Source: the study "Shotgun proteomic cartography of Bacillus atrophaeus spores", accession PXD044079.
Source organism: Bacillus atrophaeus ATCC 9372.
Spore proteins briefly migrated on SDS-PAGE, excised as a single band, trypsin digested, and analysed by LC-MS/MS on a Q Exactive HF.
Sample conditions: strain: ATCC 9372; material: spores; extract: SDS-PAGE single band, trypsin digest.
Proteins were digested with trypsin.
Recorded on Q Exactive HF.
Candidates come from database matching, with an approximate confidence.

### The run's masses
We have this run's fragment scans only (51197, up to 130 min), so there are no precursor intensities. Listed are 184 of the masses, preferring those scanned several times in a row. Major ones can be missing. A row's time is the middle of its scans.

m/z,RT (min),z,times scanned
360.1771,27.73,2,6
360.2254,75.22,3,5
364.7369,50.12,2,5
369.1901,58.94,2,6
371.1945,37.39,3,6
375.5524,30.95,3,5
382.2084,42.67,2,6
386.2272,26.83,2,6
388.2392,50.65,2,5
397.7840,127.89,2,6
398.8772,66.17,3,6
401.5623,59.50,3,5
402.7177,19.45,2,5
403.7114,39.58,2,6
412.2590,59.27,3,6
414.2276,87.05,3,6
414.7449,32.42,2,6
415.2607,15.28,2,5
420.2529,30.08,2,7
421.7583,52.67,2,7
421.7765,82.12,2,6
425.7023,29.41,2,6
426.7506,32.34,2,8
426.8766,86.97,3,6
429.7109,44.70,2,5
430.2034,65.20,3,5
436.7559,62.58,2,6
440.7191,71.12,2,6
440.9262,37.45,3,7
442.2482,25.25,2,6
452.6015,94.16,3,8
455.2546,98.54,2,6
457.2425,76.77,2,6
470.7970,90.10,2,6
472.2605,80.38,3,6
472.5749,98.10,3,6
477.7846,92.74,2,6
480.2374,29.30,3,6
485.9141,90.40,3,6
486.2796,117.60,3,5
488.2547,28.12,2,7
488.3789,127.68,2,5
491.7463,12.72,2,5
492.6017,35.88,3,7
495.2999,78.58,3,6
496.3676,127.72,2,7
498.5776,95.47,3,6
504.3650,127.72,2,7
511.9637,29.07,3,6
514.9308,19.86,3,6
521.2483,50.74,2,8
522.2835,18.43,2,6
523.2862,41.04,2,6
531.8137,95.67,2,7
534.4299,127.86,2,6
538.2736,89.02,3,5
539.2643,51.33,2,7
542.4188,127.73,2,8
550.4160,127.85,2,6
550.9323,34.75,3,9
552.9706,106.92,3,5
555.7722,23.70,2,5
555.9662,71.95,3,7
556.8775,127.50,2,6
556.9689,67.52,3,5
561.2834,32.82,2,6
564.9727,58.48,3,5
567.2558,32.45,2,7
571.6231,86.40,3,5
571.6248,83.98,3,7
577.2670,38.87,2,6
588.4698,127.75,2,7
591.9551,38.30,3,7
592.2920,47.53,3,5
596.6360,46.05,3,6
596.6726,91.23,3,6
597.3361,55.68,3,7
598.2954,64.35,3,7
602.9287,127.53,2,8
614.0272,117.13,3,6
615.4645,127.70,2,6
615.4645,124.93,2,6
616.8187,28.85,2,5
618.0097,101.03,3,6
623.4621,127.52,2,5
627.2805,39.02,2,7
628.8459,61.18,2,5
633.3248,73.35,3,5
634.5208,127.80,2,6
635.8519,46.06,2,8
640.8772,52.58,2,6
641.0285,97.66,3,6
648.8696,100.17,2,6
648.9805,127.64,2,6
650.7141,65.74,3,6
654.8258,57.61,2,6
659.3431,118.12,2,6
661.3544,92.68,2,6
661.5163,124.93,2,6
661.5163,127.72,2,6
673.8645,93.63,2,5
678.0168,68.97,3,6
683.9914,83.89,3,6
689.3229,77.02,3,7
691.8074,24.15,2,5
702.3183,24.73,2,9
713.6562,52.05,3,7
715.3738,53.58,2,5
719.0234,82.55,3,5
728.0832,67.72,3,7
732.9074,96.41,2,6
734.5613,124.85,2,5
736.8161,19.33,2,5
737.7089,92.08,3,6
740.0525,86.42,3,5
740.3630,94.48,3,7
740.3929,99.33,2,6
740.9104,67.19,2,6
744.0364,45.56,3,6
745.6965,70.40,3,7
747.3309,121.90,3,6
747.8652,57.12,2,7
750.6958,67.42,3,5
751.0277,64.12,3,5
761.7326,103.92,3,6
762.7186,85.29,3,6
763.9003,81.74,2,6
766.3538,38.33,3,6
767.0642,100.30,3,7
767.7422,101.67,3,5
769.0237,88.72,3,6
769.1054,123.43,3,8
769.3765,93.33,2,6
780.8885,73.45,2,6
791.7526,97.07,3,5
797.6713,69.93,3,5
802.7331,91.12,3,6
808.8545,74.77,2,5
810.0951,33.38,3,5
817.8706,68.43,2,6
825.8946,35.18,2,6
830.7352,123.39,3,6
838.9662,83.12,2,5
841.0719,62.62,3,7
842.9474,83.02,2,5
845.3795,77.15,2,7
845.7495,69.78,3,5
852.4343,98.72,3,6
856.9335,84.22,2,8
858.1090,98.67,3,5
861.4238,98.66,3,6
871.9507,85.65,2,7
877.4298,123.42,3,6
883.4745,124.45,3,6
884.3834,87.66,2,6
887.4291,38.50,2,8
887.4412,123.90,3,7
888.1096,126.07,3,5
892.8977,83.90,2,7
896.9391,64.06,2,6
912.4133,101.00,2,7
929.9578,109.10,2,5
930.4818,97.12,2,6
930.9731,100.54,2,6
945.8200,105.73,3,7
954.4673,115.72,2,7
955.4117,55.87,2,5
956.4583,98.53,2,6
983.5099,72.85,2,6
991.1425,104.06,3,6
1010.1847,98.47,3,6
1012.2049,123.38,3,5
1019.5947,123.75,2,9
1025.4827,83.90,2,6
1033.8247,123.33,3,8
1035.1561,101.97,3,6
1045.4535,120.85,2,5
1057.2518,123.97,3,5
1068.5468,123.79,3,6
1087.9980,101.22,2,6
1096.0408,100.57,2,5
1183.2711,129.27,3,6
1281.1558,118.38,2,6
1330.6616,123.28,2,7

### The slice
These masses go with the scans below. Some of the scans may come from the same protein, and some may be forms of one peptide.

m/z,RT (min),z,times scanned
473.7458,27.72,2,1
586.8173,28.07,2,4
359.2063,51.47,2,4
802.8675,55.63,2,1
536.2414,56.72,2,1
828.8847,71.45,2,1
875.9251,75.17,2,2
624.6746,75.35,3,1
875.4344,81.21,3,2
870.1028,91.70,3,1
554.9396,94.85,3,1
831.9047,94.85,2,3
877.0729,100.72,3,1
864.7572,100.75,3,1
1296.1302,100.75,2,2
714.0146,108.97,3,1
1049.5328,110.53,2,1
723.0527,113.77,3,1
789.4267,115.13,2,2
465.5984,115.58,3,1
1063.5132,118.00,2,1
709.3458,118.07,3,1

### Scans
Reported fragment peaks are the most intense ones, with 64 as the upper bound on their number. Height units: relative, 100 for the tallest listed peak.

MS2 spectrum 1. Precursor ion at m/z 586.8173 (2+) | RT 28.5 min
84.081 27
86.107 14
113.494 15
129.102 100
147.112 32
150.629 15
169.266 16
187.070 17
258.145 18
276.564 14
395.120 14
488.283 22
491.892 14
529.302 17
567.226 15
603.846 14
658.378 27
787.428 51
Proposed sequence: DAAKEAVAAAQK
Posterior probability: 0.99
Other possibilities: nothing close
Protein: Dihydroxyacetone/glyceraldehyde kinase (BATR1942_05715, A0ABM5LWF2)
Assignments:
* 84.081 = Imm-K-NH3
* 129.102 = y1-H2O
* 147.112 = y1
* 187.070 = b2
* 258.145 = y2-NH3
* 488.283 = y5
* 529.302 = y11++
* 787.428 = y8

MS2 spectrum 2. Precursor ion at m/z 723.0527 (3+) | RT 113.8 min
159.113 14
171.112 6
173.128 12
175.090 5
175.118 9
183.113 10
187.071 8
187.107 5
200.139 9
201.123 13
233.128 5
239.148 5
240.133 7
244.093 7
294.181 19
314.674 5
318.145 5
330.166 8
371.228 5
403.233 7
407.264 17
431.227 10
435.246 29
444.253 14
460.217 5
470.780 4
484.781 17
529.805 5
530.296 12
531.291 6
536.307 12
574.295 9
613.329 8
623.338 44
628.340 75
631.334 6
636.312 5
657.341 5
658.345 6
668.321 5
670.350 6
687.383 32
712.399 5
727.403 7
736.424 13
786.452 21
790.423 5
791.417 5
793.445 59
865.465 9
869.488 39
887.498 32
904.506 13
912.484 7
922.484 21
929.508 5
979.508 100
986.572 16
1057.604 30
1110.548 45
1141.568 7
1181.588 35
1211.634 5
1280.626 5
Proposed sequence: KQPYGIVTVAMGEGISELFK
Posterior probability: 0.99
Other possibilities: nothing close
Protein: Dihydroxyacetone/glyceraldehyde kinase (BATR1942_05715, A0ABM5LWF2)
Assignments:
* 171.112 = internal-GI
* 173.128 = internal-VT-CO
* 183.113 = internal-VT-H2O
* 187.071 = internal-GE
* 201.123 = internal-VT
* 239.148 = b2-H2O
* 240.133 = b2-NH3
* 244.093 = internal-GEG
* 294.181 = y2
* 318.145 = internal-PYG
* 330.166 = internal-ISE
* 371.228 = internal-GIVT
* 407.264 = y3
* 431.227 = internal-PYGI
* 435.246 = b8-H2O++
* 444.253 = b8++
* 484.781 = b9-H2O++
* 530.296 = internal-PYGIV
* 536.307 = y4
* 574.295 = b5
* 623.338 = y5
* 670.350 = b6-NH3
* 687.383 = b6
* 736.424 = y6
* 786.452 = b7
* 793.445 = y7
* 869.488 = b8-H2O
* 887.498 = b8
* 922.484 = y8
* 979.508 = y9
* 986.572 = b9
* 1057.604 = b10
* 1110.548 = y10
* 1181.588 = y11

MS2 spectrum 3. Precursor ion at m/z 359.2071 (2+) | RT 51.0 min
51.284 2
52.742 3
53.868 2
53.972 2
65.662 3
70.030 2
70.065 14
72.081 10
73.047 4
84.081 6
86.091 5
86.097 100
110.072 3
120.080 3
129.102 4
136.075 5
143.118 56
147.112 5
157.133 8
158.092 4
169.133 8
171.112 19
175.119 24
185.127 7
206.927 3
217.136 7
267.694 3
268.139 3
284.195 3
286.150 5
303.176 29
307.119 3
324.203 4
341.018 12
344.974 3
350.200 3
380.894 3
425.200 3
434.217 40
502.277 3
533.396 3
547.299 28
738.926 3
Proposed sequence: GLLMGAR
Posterior probability: 0.99
Other possibilities: nothing close
Protein: Dihydroxyacetone/glyceraldehyde kinase (BATR1942_05715, A0ABM5LWF2)
Assignments:
* 86.097 = Imm-L/I
* 143.118 = a2
* 158.092 = y1-NH3
* 171.112 = b2
* 175.119 = y1
* 284.195 = b3
* 286.150 = y3-NH3
* 303.176 = y3
* 350.200 = prec-H2O++
* 434.217 = y4
* 547.299 = y5

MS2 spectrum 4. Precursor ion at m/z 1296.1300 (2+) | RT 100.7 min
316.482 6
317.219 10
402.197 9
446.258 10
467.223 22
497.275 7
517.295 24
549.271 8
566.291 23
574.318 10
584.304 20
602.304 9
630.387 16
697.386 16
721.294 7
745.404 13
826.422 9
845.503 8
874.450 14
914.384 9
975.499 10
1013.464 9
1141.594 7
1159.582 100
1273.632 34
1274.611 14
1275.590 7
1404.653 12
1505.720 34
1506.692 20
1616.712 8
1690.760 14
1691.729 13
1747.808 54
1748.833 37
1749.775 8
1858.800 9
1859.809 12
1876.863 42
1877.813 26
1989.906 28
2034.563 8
Proposed sequence: SIGASSVIEGGQTMNPSTEDIAEAVK
Posterior probability: 0.99
Other possibilities: nothing close
Protein: Dihydroxyacetone/glyceraldehyde kinase (BATR1942_05715, A0ABM5LWF2)
Assignments:
* 317.219 = y3
* 446.258 = y4
* 517.295 = y5
* 574.318 = a7
* 584.304 = b7-H2O
* 602.304 = b7
* 630.387 = y6
* 697.386 = b8-H2O
* 745.404 = y7
* 826.422 = b9-H2O
* 874.450 = y8
* 975.499 = y9
* 1141.594 = y11-H2O
* 1159.582 = y11
* 1273.632 = y12
* 1404.653 = y13
* 1505.720 = y14
* 1747.808 = y17
* 1859.809 = y18-NH3
* 1876.863 = y18
* 1989.906 = y19

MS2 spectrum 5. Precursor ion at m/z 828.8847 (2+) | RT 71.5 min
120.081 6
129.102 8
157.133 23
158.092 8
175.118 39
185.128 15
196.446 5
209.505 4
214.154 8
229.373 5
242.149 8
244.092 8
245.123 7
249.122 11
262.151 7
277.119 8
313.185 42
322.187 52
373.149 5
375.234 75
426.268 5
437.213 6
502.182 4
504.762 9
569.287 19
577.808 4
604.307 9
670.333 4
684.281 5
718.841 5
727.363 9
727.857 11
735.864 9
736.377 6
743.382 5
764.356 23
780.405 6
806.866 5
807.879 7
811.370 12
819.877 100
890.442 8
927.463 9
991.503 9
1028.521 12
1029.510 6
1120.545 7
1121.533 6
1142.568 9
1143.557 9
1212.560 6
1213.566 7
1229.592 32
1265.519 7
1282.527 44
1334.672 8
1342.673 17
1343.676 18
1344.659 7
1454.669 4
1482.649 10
Proposed sequence: EFNEETFRNDLSR
Posterior probability: 0.99
Other possibilities: nothing close
Protein: Dihydroxyacetone/glyceraldehyde kinase (BATR1942_05715, A0ABM5LWF2)
Assignments:
* 120.081 = Imm-F
* 158.092 = y1-NH3
* 175.118 = y1
* 244.092 = internal-NE
* 245.123 = y2-NH3
* 249.122 = a2
* 262.151 = y2
* 277.119 = b2
* 373.149 = b3-H2O
* 375.234 = y3
* 504.762 = y8++
* 569.287 = y9++
* 604.307 = y5
* 743.382 = y6-NH3
* 764.356 = y12++
* 819.877 = prec-H2O++
* 890.442 = y7-NH3
* 991.503 = y8-NH3
* 1120.545 = y9-NH3
* 1265.519 = b10-NH3
* 1282.527 = b10
* 1482.649 = b12

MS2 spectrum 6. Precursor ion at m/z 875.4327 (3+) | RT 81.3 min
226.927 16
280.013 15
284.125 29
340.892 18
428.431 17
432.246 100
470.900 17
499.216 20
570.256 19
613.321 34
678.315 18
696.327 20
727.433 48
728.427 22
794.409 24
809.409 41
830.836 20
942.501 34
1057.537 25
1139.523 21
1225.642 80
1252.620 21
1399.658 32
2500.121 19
Proposed sequence: EQHTSIISQDLM[+15.9949]PADSGAPVVPSTK
Posterior probability: 0.90
Other possibilities: nothing close
Protein: Dihydroxyacetone/glyceraldehyde kinase (BATR1942_05715, A0ABM5LWF2)
Assignments:
* 284.125 = internal-PAD
* 432.246 = y4
* 499.216 = internal-PADSGA
* 613.321 = y13++
* 678.315 = b6-H2O
* 696.327 = b6
* 727.433 = y7
* 809.409 = b7
* 1057.537 = y11
* 1139.523 = b10
* 1225.642 = y13
* 1252.620 = b11
* 1399.658 = b12

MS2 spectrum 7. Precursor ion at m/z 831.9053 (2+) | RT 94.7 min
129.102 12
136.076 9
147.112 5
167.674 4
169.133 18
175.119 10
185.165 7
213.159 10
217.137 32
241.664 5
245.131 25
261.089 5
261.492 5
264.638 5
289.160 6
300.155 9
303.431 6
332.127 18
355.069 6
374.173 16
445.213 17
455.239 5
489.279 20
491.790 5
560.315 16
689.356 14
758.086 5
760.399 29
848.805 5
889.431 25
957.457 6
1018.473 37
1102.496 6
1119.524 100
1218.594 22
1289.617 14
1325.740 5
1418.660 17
Proposed sequence: LMEAVTEEAEASLNR
Posterior probability: 0.99
Other possibilities: nothing close
Protein: Dihydroxyacetone/glyceraldehyde kinase (BATR1942_05715, A0ABM5LWF2)
Assignments:
* 175.119 = y1
* 217.137 = a2
* 245.131 = b2
* 261.089 = internal-ME
* 289.160 = y2
* 300.155 = internal-EAV
* 332.127 = internal-MEA
* 374.173 = b3
* 445.213 = b4
* 489.279 = y4
* 560.315 = y5
* 689.356 = y6
* 760.399 = y7
* 889.431 = y8
* 1018.473 = y9
* 1102.496 = y10-NH3
* 1119.524 = y10
* 1218.594 = y11
* 1289.617 = y12
* 1418.660 = y13

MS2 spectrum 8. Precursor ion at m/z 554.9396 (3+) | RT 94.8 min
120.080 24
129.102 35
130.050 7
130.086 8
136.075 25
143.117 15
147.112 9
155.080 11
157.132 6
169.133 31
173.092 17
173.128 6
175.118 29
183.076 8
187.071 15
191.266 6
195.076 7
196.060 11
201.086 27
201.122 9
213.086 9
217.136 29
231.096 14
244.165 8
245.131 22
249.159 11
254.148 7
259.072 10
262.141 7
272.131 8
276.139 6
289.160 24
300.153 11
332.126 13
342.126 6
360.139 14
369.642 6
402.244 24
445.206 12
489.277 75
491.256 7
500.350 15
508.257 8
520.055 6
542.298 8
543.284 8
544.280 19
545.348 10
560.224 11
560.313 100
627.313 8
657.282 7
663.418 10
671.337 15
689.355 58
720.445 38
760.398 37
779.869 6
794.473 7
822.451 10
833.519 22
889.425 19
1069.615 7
Same neutral mass as scan 7, in a different charge state and at about the same time. Recurring here: that scan's b4, y1, y2, y4, y5, y6, y7 and y8.
Proposed sequence: LMEAVTEEAEASLNR
Posterior probability: 0.99
Other possibilities: nothing close
Protein: Dihydroxyacetone/glyceraldehyde kinase (BATR1942_05715, A0ABM5LWF2)
Assignments:
* 173.092 = internal-EA-CO
* 173.128 = internal-VT-CO
* 175.118 = y1
* 183.076 = internal-EA-H2O
* 201.086 = internal-EA
* 201.122 = internal-VT
* 213.086 = internal-TE-H2O
* 217.136 = a2
* 231.096 = internal-TE
* 245.131 = b2
* 272.131 = y2-NH3
* 289.160 = y2
* 300.153 = internal-EAV
* 332.126 = internal-MEA
* 342.126 = internal-TEE-H2O
* 360.139 = internal-TEE
* 402.244 = y3
* 445.206 = b4
* 489.277 = y4
* 542.298 = y5-H2O
* 543.284 = y5-NH3
* 544.280 = b5
* 560.313 = y5
* 627.313 = b6-H2O
* 671.337 = y6-H2O
* 689.355 = y6
* 760.398 = y7
* 889.425 = y8

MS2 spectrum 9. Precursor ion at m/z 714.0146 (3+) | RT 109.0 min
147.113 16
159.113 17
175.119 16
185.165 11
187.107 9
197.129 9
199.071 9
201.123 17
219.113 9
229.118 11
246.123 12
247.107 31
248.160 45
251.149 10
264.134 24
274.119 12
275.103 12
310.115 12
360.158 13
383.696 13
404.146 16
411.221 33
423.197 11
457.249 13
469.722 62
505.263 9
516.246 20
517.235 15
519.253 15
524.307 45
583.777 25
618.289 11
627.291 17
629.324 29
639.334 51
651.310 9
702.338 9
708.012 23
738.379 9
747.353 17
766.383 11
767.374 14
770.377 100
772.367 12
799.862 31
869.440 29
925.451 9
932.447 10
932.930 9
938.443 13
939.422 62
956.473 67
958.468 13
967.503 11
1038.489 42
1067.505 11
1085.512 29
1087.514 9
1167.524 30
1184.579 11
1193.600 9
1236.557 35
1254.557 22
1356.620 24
Proposed sequence: QYEILHGDVESVMDLYTK
Posterior probability: 0.99
Other possibilities: nothing close
Protein: Glutaminase (glsA, A0ABM5LVY8)
Assignments:
* 147.113 = y1
* 159.113 = internal-SV-CO
* 187.107 = internal-SV
* 201.123 = internal-VE-CO
* 229.118 = internal-VE
* 248.160 = y2
* 251.149 = internal-LH
* 264.134 = a2
* 274.119 = b2-H2O
* 275.103 = b2-NH3
* 310.115 = internal-HGD
* 360.158 = internal-MDL
* 383.696 = b6-H2O++
* 404.146 = b3-NH3
* 411.221 = y3
* 423.197 = internal-LHGD
* 469.722 = b8-H2O++
* 516.246 = b4-H2O
* 517.235 = b4-NH3
* 519.253 = b9-H2O++
* 524.307 = y4
* 583.777 = b10-H2O++
* 627.291 = b11-H2O++
* 629.324 = b5-H2O
* 639.334 = y5
* 708.012 = prec-H2O+++
* 747.353 = y13++
* 766.383 = b6-H2O
* 767.374 = b6-NH3
* 770.377 = y6
* 799.862 = b14-H2O++
* 869.440 = y7
* 938.443 = b8-H2O
* 939.422 = b8-NH3
* 956.473 = y8
* 1038.489 = b9-NH3
* 1067.505 = y9-H2O
* 1085.512 = y9
* 1167.524 = b10-NH3
* 1184.579 = b10
* 1254.557 = b11-NH3
* 1356.620 = y12

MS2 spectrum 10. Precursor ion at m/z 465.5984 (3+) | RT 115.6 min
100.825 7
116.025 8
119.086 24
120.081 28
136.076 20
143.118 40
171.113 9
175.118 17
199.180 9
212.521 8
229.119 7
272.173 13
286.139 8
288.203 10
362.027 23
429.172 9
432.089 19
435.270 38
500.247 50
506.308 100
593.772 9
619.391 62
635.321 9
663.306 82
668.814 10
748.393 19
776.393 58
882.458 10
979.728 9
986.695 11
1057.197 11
Proposed sequence: DRLDYLLAFIR
Posterior probability: 0.99
Other possibilities: nothing close
Protein: Glutaminase (glsA, A0ABM5LVY8)
Assignments:
* 120.081 = Imm-F
* 136.076 = Imm-Y
* 175.118 = y1
* 229.119 = internal-LD
* 288.203 = y2
* 435.270 = y3
* 500.247 = b4
* 506.308 = y4
* 619.391 = y5
* 663.306 = b5
* 748.393 = a6
* 776.393 = b6

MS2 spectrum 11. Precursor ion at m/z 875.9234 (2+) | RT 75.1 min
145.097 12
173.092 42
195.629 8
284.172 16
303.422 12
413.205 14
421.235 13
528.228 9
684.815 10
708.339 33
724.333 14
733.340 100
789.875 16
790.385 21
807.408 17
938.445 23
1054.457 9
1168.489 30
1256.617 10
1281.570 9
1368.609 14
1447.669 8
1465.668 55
Proposed sequence: TALPSLDDMVSAEHHK
Posterior probability: 0.99
Other possibilities: nothing close
Protein: Dihydroxyacetone/glyceraldehyde kinase (BATR1942_05715, A0ABM5LWF2)
Assignments:
* 145.097 = a2
* 173.092 = b2
* 284.172 = y2
* 421.235 = y3
* 528.228 = internal-PSLDD
* 684.815 = y12++
* 708.339 = y6
* 724.333 = y13-H2O++
* 733.340 = y13++
* 789.875 = y14++
* 790.385 = y7-NH3
* 807.408 = y7
* 938.445 = y8
* 1168.489 = y10
* 1281.570 = y11
* 1368.609 = y12
* 1447.669 = y13-H2O
* 1465.668 = y13

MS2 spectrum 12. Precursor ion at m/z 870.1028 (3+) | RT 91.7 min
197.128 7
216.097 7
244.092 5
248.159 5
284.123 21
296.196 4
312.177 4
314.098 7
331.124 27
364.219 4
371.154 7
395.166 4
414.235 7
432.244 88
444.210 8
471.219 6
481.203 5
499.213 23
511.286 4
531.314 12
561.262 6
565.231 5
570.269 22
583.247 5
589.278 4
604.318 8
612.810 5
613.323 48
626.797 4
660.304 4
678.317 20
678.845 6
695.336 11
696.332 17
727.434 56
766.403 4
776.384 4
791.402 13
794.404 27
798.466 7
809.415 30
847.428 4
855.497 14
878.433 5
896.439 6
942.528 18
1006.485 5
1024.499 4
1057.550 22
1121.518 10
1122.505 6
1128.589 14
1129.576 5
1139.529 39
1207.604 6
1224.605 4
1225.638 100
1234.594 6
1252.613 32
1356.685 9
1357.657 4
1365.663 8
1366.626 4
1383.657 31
Against scan 6, the neutral mass is about 15.99 Da lighter. Recurring here: scan 6's b7, b10, b11, y4, y7, y11, y13 and y13++. Moved by the same mass: that scan's b12 to 1383.657.
Proposed sequence: EQHTSIISQDLMPADSGAPVVPSTK
Posterior probability: 0.99
Other possibilities: nothing close
Protein: Dihydroxyacetone/glyceraldehyde kinase (BATR1942_05715, A0ABM5LWF2)
Assignments:
* 197.128 = internal-PV
* 216.097 = internal-SQ
* 244.092 = internal-QD
* 248.159 = y2
* 284.123 = internal-PAD
* 296.196 = internal-PVV
* 331.124 = internal-SQD
* 364.219 = y7++
* 371.154 = internal-PADS
* 395.166 = b3
* 414.235 = y4-H2O
* 432.244 = y4
* 444.210 = internal-ISQD
* 499.213 = internal-PADSGA
* 531.314 = y5
* 561.262 = b10-H2O++
* 565.231 = b5-H2O
* 570.269 = b10++
* 583.247 = b5
* 604.318 = y13-H2O++
* 613.323 = y13++
* 678.317 = b6-H2O
* 678.845 = y14++
* 696.332 = b6
* 727.434 = y7
* 776.384 = b14++
* 791.402 = b7-H2O
* 798.466 = y8
* 809.415 = b7
* 855.497 = y9
* 878.433 = b8-H2O
* 896.439 = b8
* 942.528 = y10
* 1006.485 = b9-H2O
* 1024.499 = b9
* 1057.550 = y11
* 1121.518 = b10-H2O
* 1122.505 = b10-NH3
* 1128.589 = y12
* 1139.529 = b10
* 1225.638 = y13
* 1234.594 = b11-H2O
* 1252.613 = b11
* 1356.685 = y14
* 1366.626 = b12-NH3
* 1383.657 = b12

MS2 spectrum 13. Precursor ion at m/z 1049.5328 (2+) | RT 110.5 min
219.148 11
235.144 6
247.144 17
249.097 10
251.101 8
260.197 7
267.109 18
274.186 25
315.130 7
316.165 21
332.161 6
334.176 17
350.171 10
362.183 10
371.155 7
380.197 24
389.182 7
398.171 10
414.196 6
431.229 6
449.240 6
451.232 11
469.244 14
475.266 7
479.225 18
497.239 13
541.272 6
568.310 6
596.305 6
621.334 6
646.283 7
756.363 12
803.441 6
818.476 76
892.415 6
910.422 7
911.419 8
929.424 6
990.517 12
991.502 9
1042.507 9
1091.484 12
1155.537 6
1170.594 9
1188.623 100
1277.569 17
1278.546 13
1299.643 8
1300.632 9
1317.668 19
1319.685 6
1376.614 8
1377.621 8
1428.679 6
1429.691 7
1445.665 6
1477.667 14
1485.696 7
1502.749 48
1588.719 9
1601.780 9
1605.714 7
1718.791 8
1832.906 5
Proposed sequence: VFSYVGQEPTGDPFNSIIK
Posterior probability: 0.99
Other possibilities: nothing close
Protein: Glutaminase (glsA, A0ABM5LVY8)
Assignments:
* 219.148 = a2
* 247.144 = b2
* 251.101 = internal-SY
* 260.197 = y2
* 315.130 = internal-GQE
* 316.165 = b3-H2O
* 332.161 = internal-SYV-H2O
* 334.176 = b3
* 350.171 = internal-SYV
* 371.155 = internal-PTGD
* 398.171 = internal-FSY
* 414.196 = internal-VGQE
* 469.244 = a4
* 479.225 = b4-H2O
* 497.239 = b4
* 568.310 = a5
* 596.305 = b5
* 818.476 = y7
* 892.415 = b8-H2O
* 910.422 = b8
* 911.419 = b8 isotope
* 990.517 = y9
* 1188.623 = y11
* 1299.643 = y12-H2O
* 1300.632 = y12-NH3
* 1317.668 = y12
* 1377.621 = b13
* 1502.749 = y14

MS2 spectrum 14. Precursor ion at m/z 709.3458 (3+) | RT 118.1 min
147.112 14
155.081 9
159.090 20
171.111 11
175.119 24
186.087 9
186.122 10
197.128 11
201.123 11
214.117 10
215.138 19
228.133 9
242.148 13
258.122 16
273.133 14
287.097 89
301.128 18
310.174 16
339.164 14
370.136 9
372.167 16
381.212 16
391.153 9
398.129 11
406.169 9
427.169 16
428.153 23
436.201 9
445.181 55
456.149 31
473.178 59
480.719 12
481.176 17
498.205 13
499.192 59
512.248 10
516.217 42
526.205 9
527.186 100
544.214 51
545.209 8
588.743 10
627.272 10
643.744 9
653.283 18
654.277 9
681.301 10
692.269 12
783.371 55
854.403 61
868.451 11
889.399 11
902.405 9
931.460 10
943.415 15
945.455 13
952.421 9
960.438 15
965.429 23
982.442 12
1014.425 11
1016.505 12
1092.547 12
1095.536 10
Proposed sequence: EINANEFAAALQAGVDMAYK
Posterior probability: 0.99
Other possibilities: nothing close
Protein: Dihydroxyacetone/glyceraldehyde kinase (BATR1942_05715, A0ABM5LWF2)
Assignments:
* 147.112 = y1
* 214.117 = internal-AAA
* 215.138 = a2
* 228.133 = internal-AGV
* 310.174 = y2
* 339.164 = b3-H2O
* 381.212 = y3
* 512.248 = y4
* 627.272 = y5
* 653.283 = b6-H2O
* 654.277 = b6-NH3
* 783.371 = y7
* 854.403 = y8
* 889.399 = b8
* 943.415 = b9-NH3
* 960.438 = b9
* 965.429 = y9-NH3
* 1095.536 = y10

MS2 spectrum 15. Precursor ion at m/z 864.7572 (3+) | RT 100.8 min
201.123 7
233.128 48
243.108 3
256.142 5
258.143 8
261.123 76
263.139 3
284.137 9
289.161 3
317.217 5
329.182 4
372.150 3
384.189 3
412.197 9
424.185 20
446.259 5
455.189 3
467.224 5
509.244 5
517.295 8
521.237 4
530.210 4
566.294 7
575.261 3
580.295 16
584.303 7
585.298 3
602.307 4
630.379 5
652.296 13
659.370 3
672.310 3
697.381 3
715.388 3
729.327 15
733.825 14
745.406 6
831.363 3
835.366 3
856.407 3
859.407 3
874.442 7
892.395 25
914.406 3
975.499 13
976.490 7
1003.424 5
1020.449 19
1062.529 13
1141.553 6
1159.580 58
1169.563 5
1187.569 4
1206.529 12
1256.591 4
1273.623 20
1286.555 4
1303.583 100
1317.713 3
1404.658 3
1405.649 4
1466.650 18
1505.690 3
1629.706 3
Proposed sequence: SIGASSVIEGGQTMNPSTEDIAEAVK as its M+1 isotope
Posterior probability: 0.99
Other possibilities: nothing close
Protein: Dihydroxyacetone/glyceraldehyde kinase (BATR1942_05715, A0ABM5LWF2)
Assignments:
* 201.123 = b2
* 243.108 = internal-GGQ
* 258.143 = b3
* 317.217 = y3
* 329.182 = b4
* 372.150 = internal-EGGQ
* 446.259 = y4
* 517.295 = y5
* 530.210 = internal-PSTED
* 580.295 = y11++
* 584.303 = b7-H2O
* 602.307 = b7
* 630.379 = y6
* 697.381 = b8-H2O
* 715.388 = b8
* 745.406 = y7
* 874.442 = y8
* 975.499 = y9
* 1062.529 = y10
* 1141.553 = y11-H2O
* 1159.580 = y11
* 1169.563 = b13-H2O
* 1187.569 = b13
* 1256.591 = y12-NH3
* 1273.623 = y12
* 1404.658 = y13
* 1405.649 = y13 isotope
* 1505.690 = y14

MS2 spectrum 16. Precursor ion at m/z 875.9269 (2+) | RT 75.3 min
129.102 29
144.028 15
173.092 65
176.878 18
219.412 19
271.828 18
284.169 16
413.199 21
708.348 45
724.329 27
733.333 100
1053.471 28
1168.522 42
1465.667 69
The same precursor as scan 11 and at about the same time. Shared peaks include scan 11's b2, y2, y6, y13 and y13++.
Proposed sequence: TALPSLDDMVSAEHHK
Posterior probability: 0.90
Other possibilities: nothing close
Protein: Dihydroxyacetone/glyceraldehyde kinase (BATR1942_05715, A0ABM5LWF2)
Assignments:
* 129.102 = y1-H2O
* 173.092 = b2
* 284.169 = y2
* 413.199 = internal-PSLD
* 708.348 = y6
* 724.329 = y13-H2O++
* 733.333 = y13++
* 1053.471 = y9
* 1168.522 = y10
* 1465.667 = y13

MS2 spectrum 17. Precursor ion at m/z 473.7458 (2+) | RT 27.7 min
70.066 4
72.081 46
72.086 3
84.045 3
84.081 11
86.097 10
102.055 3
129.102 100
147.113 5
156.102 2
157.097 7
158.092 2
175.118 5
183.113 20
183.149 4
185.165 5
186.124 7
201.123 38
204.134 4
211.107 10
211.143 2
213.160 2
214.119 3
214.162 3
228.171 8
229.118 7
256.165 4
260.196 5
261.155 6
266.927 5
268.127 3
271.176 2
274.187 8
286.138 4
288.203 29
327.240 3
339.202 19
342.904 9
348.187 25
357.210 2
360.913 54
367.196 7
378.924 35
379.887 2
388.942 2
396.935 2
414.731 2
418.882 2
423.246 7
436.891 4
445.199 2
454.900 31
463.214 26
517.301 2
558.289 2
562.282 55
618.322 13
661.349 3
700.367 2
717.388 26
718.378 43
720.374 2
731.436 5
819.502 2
Proposed sequence: EVGVVDSGGK
Posterior probability: 0.99
Other possibilities: nothing close
Protein: Dihydroxyacetone/glyceraldehyde kinase (BATR1942_05715, A0ABM5LWF2)
Assignments:
* 72.081 = Imm-V
* 84.045 = Imm-E-H2O
* 84.081 = Imm-K-NH3
* 102.055 = a1
* 129.102 = y1-H2O
* 147.113 = y1
* 186.124 = y2-H2O
* 201.123 = a2
* 204.134 = y2
* 211.107 = b2-H2O
* 229.118 = b2
* 256.165 = internal-VGV
* 261.155 = y3
* 268.127 = b3-H2O
* 286.138 = b3
* 348.187 = y4
* 367.196 = b4-H2O
* 445.199 = y5-H2O
* 463.214 = y5
* 562.282 = y6
* 661.349 = y7
* 700.367 = y8-H2O
* 718.378 = y8

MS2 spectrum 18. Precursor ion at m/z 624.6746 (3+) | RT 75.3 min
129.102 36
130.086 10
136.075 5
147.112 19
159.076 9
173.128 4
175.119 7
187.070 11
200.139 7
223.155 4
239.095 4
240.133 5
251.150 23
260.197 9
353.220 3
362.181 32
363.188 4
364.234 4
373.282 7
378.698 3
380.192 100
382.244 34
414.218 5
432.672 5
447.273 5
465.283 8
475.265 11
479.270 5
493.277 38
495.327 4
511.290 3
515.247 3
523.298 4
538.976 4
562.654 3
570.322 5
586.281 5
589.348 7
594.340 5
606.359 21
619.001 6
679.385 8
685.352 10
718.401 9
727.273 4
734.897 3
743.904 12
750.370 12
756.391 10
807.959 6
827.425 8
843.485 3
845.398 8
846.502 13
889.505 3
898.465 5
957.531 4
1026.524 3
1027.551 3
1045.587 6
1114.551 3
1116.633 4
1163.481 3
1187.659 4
Compared with scan 1, this peptide measures about 699.38 Da heavier. Recurring here: that scan's b2 and y1. Shifted by that mass: scan 1's y5 to 1187.659 (y11 here).
Proposed sequence: DAAKEAVAAAQKETDIIK
Posterior probability: 0.99
Other possibilities: nothing close
Protein: Dihydroxyacetone/glyceraldehyde kinase (BATR1942_05715, A0ABM5LWF2)
Assignments:
* 129.102 = y1-H2O
* 130.086 = y1-NH3
* 147.112 = y1
* 159.076 = a2
* 187.070 = b2
* 260.197 = y2
* 373.282 = y3
* 378.698 = b8++
* 414.218 = b9++
* 479.270 = y8-NH3++
* 515.247 = b5
* 523.298 = y9++
* 538.976 = y15+++
* 562.654 = y16+++
* 586.281 = b6
* 589.348 = y5
* 594.340 = y11++
* 619.001 = prec-NH3+++
* 679.385 = y13++
* 685.352 = b7
* 718.401 = y6
* 734.897 = y14-H2O++
* 743.904 = y14++
* 750.370 = b15++
* 756.391 = b8
* 807.959 = y15++
* 827.425 = b9
* 843.485 = y16++
* 846.502 = y7
* 898.465 = b10
* 957.531 = y8-NH3
* 1026.524 = b11
* 1045.587 = y9
* 1116.633 = y10
* 1187.659 = y11

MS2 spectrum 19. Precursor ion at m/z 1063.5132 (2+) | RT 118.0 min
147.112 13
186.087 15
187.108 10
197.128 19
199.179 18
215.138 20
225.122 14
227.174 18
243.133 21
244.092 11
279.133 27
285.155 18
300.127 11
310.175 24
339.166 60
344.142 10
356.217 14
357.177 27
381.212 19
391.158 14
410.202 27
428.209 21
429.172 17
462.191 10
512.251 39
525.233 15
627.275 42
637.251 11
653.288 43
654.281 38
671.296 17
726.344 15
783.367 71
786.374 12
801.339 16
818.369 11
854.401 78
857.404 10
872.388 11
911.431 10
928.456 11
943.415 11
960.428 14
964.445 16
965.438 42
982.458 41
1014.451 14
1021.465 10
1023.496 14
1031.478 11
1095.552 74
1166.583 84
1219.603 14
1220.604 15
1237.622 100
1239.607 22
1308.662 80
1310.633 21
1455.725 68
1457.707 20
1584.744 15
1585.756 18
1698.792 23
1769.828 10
The same neutral mass as scan 14, at another charge and at about the same time. Shared peaks include scan 14's y1, y2, y3, y4, y5, y7, y8 and y10.
Proposed sequence: EINANEFAAALQAGVDMAYK
Posterior probability: 0.99
Other possibilities: nothing close
Protein: Dihydroxyacetone/glyceraldehyde kinase (BATR1942_05715, A0ABM5LWF2)
Assignments:
* 147.112 = y1
* 186.087 = internal-NA
* 215.138 = a2
* 225.122 = b2-H2O
* 243.133 = b2
* 244.092 = internal-NE
* 300.127 = internal-NAN
* 310.175 = y2
* 339.166 = b3-H2O
* 357.177 = b3
* 381.212 = y3
* 391.158 = internal-NEF
* 410.202 = b4-H2O
* 428.209 = b4
* 429.172 = internal-NANE
* 512.251 = y4
* 525.233 = b5-NH3
* 627.275 = y5
* 653.288 = b6-H2O
* 654.281 = b6-NH3
* 671.296 = b6
* 726.344 = y6
* 783.367 = y7
* 801.339 = b7-NH3
* 818.369 = b7
* 854.401 = y8
* 872.388 = b8-NH3
* 943.415 = b9-NH3
* 960.428 = b9
* 964.445 = y9-H2O
* 965.438 = y9-NH3
* 982.458 = y9
* 1014.451 = b10-NH3
* 1031.478 = b10
* 1095.552 = y10
* 1166.583 = y11
* 1219.603 = y12-H2O
* 1220.604 = y12-NH3
* 1237.622 = y12
* 1308.662 = y13
* 1455.725 = y14
* 1584.744 = y15
* 1585.756 = y15 isotope
* 1698.792 = y16
* 1769.828 = y17

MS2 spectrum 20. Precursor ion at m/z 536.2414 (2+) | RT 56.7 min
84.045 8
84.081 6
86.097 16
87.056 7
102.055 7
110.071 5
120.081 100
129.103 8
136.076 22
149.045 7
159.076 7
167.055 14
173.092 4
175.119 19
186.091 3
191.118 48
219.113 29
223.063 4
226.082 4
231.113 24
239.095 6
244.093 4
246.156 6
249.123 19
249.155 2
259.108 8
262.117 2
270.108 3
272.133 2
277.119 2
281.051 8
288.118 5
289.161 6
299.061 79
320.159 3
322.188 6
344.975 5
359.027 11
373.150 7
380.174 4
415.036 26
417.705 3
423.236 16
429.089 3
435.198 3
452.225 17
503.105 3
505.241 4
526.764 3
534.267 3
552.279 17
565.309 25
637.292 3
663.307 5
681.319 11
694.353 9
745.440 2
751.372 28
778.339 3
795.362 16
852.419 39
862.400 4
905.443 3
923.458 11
Proposed sequence: EFNEETFR
Posterior probability: 0.99
Other possibilities: nothing close
Protein: Dihydroxyacetone/glyceraldehyde kinase (BATR1942_05715, A0ABM5LWF2)
Assignments:
* 84.045 = Imm-E-H2O
* 87.056 = Imm-N
* 102.055 = a1
* 120.081 = Imm-F
* 175.119 = y1
* 249.123 = a2
* 259.108 = b2-H2O
* 277.119 = b2
* 322.188 = y2
* 373.150 = b3-H2O
* 423.236 = y3
* 534.267 = y4-H2O
* 552.279 = y4
* 663.307 = y5-H2O
* 681.319 = y5
* 778.339 = y6-NH3
* 795.362 = y6

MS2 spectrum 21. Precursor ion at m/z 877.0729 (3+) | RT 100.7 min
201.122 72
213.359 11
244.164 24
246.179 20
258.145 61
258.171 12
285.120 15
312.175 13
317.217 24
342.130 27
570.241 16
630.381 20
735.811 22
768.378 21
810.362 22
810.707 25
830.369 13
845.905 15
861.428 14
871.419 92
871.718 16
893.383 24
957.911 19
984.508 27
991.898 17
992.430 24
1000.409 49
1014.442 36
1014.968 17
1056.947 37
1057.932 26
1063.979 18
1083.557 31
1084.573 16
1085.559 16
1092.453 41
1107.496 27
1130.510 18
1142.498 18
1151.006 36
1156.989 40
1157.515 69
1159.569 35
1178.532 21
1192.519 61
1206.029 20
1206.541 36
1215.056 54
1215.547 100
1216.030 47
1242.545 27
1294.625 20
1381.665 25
Proposed sequence: SIGASSVIEGGQTMNPSTEDIAEAVK plus a potassium ion in place of a proton (+37.956 Da), site not determined
Posterior probability: 0.40
Other possibilities: anything else (confidence 0.60)
Protein: Dihydroxyacetone/glyceraldehyde kinase (BATR1942_05715, A0ABM5LWF2), if the peptide is right
Assignments:
* 201.122 = b2
* 246.179 = y2
* 258.145 = b3
* 317.217 = y3
* 630.381 = y6
* 810.362 = y24+++
* 845.905 = y16++
* 957.911 = y18++
* 1014.442 = y19++
* 1063.979 = y20++
* 1107.496 = y21++
* 1142.498 = y22-NH3++
* 1151.006 = y22++
* 1159.569 = y11
* 1206.029 = y24-H2O++
* 1206.541 = y24-NH3++
* 1215.056 = y24++
* 1215.547 = y24++ isotope

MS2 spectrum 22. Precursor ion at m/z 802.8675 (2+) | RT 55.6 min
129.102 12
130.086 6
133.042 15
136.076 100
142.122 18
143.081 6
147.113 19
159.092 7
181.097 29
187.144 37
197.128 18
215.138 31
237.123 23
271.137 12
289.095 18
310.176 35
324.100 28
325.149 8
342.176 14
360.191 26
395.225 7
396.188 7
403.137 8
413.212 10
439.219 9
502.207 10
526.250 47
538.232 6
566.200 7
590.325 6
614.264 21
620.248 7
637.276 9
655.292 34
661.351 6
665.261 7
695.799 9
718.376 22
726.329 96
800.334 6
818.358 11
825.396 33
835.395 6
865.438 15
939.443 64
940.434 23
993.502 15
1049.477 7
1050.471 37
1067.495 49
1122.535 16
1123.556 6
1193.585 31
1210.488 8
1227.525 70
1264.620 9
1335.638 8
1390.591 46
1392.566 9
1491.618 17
Proposed sequence: ITYC[+57.0215]QNVAESEYK
Posterior probability: 0.99
Other possibilities: nothing close
Protein: Glutaminase (glsA, A0ABM5LVY8)
Assignments:
* 129.102 = y1-H2O
* 130.086 = y1-NH3
* 133.042 = Imm-C(cam)
* 136.076 = Imm-Y
* 147.113 = y1
* 187.144 = a2
* 197.128 = b2-H2O
* 215.138 = b2
* 289.095 = internal-C[+57.0215]Q
* 310.176 = y2
* 324.100 = internal-YC[+57.0215]
* 360.191 = b3-H2O
* 403.137 = internal-C[+57.0215]QN
* 439.219 = y3
* 502.207 = internal-C[+57.0215]QNV
* 526.250 = y4
* 538.232 = b4
* 566.200 = internal-YC[+57.0215]QN
* 614.264 = y10++
* 637.276 = y5-H2O
* 655.292 = y5
* 695.799 = y11++
* 726.329 = y6
* 825.396 = y7
* 939.443 = y8
* 1050.471 = y9-NH3
* 1067.495 = y9
* 1227.525 = y10
* 1390.591 = y11
Another precursor seems to contribute: AAQAAAEQFGAGTASVR (2+, m/z 803.40): b2 143.081, b3 271.137, b4 342.176, b5 413.212, y6 590.325, y10 993.502, y12 1193.585, y13 1264.620

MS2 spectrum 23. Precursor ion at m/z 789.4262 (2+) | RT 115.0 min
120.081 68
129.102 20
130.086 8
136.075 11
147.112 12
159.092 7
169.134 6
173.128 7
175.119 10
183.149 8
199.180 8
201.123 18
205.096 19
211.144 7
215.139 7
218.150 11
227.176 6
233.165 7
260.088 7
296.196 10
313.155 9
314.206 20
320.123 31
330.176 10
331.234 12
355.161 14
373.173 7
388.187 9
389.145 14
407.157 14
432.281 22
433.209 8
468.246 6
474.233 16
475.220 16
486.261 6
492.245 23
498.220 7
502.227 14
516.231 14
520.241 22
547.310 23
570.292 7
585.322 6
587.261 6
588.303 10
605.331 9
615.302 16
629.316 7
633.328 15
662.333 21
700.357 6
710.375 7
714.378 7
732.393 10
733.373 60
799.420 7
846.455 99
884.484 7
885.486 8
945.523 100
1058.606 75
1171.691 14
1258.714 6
Proposed sequence: FGDSLLVIADDTLAK
Posterior probability: 0.99
Other possibilities: nothing close
Protein: Dihydroxyacetone/glyceraldehyde kinase (BATR1942_05715, A0ABM5LWF2)
Assignments:
* 120.081 = Imm-F
* 129.102 = y1-H2O
* 130.086 = y1-NH3
* 147.112 = y1
* 199.180 = internal-LL-CO
* 201.123 = y2-NH3
* 205.096 = b2
* 215.139 = internal-TL
* 218.150 = y2
* 227.176 = internal-LL
* 260.088 = internal-GDS
* 314.206 = y3-NH3
* 320.123 = b3
* 331.234 = y3
* 373.173 = internal-GDSL
* 389.145 = b4-H2O
* 407.157 = b4
* 432.281 = y4
* 492.245 = a5
* 502.227 = b5-H2O
* 520.241 = b5
* 547.310 = y5
* 605.331 = a6
* 633.328 = b6
* 662.333 = y6
* 714.378 = b7-H2O
* 732.393 = b7
* 733.373 = y7
* 846.455 = y8
* 945.523 = y9
* 1058.606 = y10
* 1171.691 = y11
* 1258.714 = y12

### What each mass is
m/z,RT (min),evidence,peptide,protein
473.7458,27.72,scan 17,EVGVVDSGGK,Dihydroxyacetone/glyceraldehyde kinase (A0ABM5LWF2)
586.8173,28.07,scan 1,DAAKEAVAAAQK,Dihydroxyacetone/glyceraldehyde kinase (A0ABM5LWF2)
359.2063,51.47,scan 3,GLLMGAR,Dihydroxyacetone/glyceraldehyde kinase (A0ABM5LWF2)
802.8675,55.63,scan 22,ITYC[+57.0215]QNVAESEYK,glsA
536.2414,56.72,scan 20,EFNEETFR,Dihydroxyacetone/glyceraldehyde kinase (A0ABM5LWF2)
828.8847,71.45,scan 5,EFNEETFRNDLSR,Dihydroxyacetone/glyceraldehyde kinase (A0ABM5LWF2)
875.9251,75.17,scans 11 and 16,TALPSLDDMVSAEHHK,Dihydroxyacetone/glyceraldehyde kinase (A0ABM5LWF2)
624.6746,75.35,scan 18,DAAKEAVAAAQKETDIIK,Dihydroxyacetone/glyceraldehyde kinase (A0ABM5LWF2)
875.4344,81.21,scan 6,EQHTSIISQDLM[+15.9949]PADSGAPVVPSTK,Dihydroxyacetone/glyceraldehyde kinase (A0ABM5LWF2)
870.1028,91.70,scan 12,EQHTSIISQDLMPADSGAPVVPSTK,Dihydroxyacetone/glyceraldehyde kinase (A0ABM5LWF2)
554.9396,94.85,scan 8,LMEAVTEEAEASLNR,Dihydroxyacetone/glyceraldehyde kinase (A0ABM5LWF2)
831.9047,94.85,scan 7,LMEAVTEEAEASLNR,Dihydroxyacetone/glyceraldehyde kinase (A0ABM5LWF2)
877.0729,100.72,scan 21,SIGASSVIEGGQTMNPSTEDIAEAVK + a potassium ion in place of a proton (+37.956 Da) (site open) (only a guess),"Dihydroxyacetone/glyceraldehyde kinase (A0ABM5LWF2), if the peptide is right"
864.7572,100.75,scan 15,SIGASSVIEGGQTMNPSTEDIAEAVK as its M+1 isotope,Dihydroxyacetone/glyceraldehyde kinase (A0ABM5LWF2)
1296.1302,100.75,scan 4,SIGASSVIEGGQTMNPSTEDIAEAVK,Dihydroxyacetone/glyceraldehyde kinase (A0ABM5LWF2)
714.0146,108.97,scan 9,QYEILHGDVESVMDLYTK,glsA
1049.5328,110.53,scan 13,VFSYVGQEPTGDPFNSIIK,glsA
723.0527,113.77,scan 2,KQPYGIVTVAMGEGISELFK,Dihydroxyacetone/glyceraldehyde kinase (A0ABM5LWF2)
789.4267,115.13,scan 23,FGDSLLVIADDTLAK,Dihydroxyacetone/glyceraldehyde kinase (A0ABM5LWF2)
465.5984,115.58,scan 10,DRLDYLLAFIR,glsA
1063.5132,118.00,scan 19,EINANEFAAALQAGVDMAYK,Dihydroxyacetone/glyceraldehyde kinase (A0ABM5LWF2)
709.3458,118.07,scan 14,EINANEFAAALQAGVDMAYK,Dihydroxyacetone/glyceraldehyde kinase (A0ABM5LWF2)

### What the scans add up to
- Scans 1, 2, 3, 4, 5, 6, 7, 8, 11, 12, 14, 15, 16, 17, 18, 19, 20 and 23: 13 peptides of Dihydroxyacetone/glyceraldehyde kinase (BATR1942_05715, A0ABM5LWF2). These scans cover residues 75-81, 104-123, 139-171, 181-190, 212-227, 256-283 and 314-384 of its 557 residues. Scan 21 may belong here too.
- Scans 9, 10, 13 and 22: 4 peptides of Glutaminase (glsA, A0ABM5LVY8). These scans cover residues 84-102, 134-144, 152-164 and 178-195 of its 309 residues.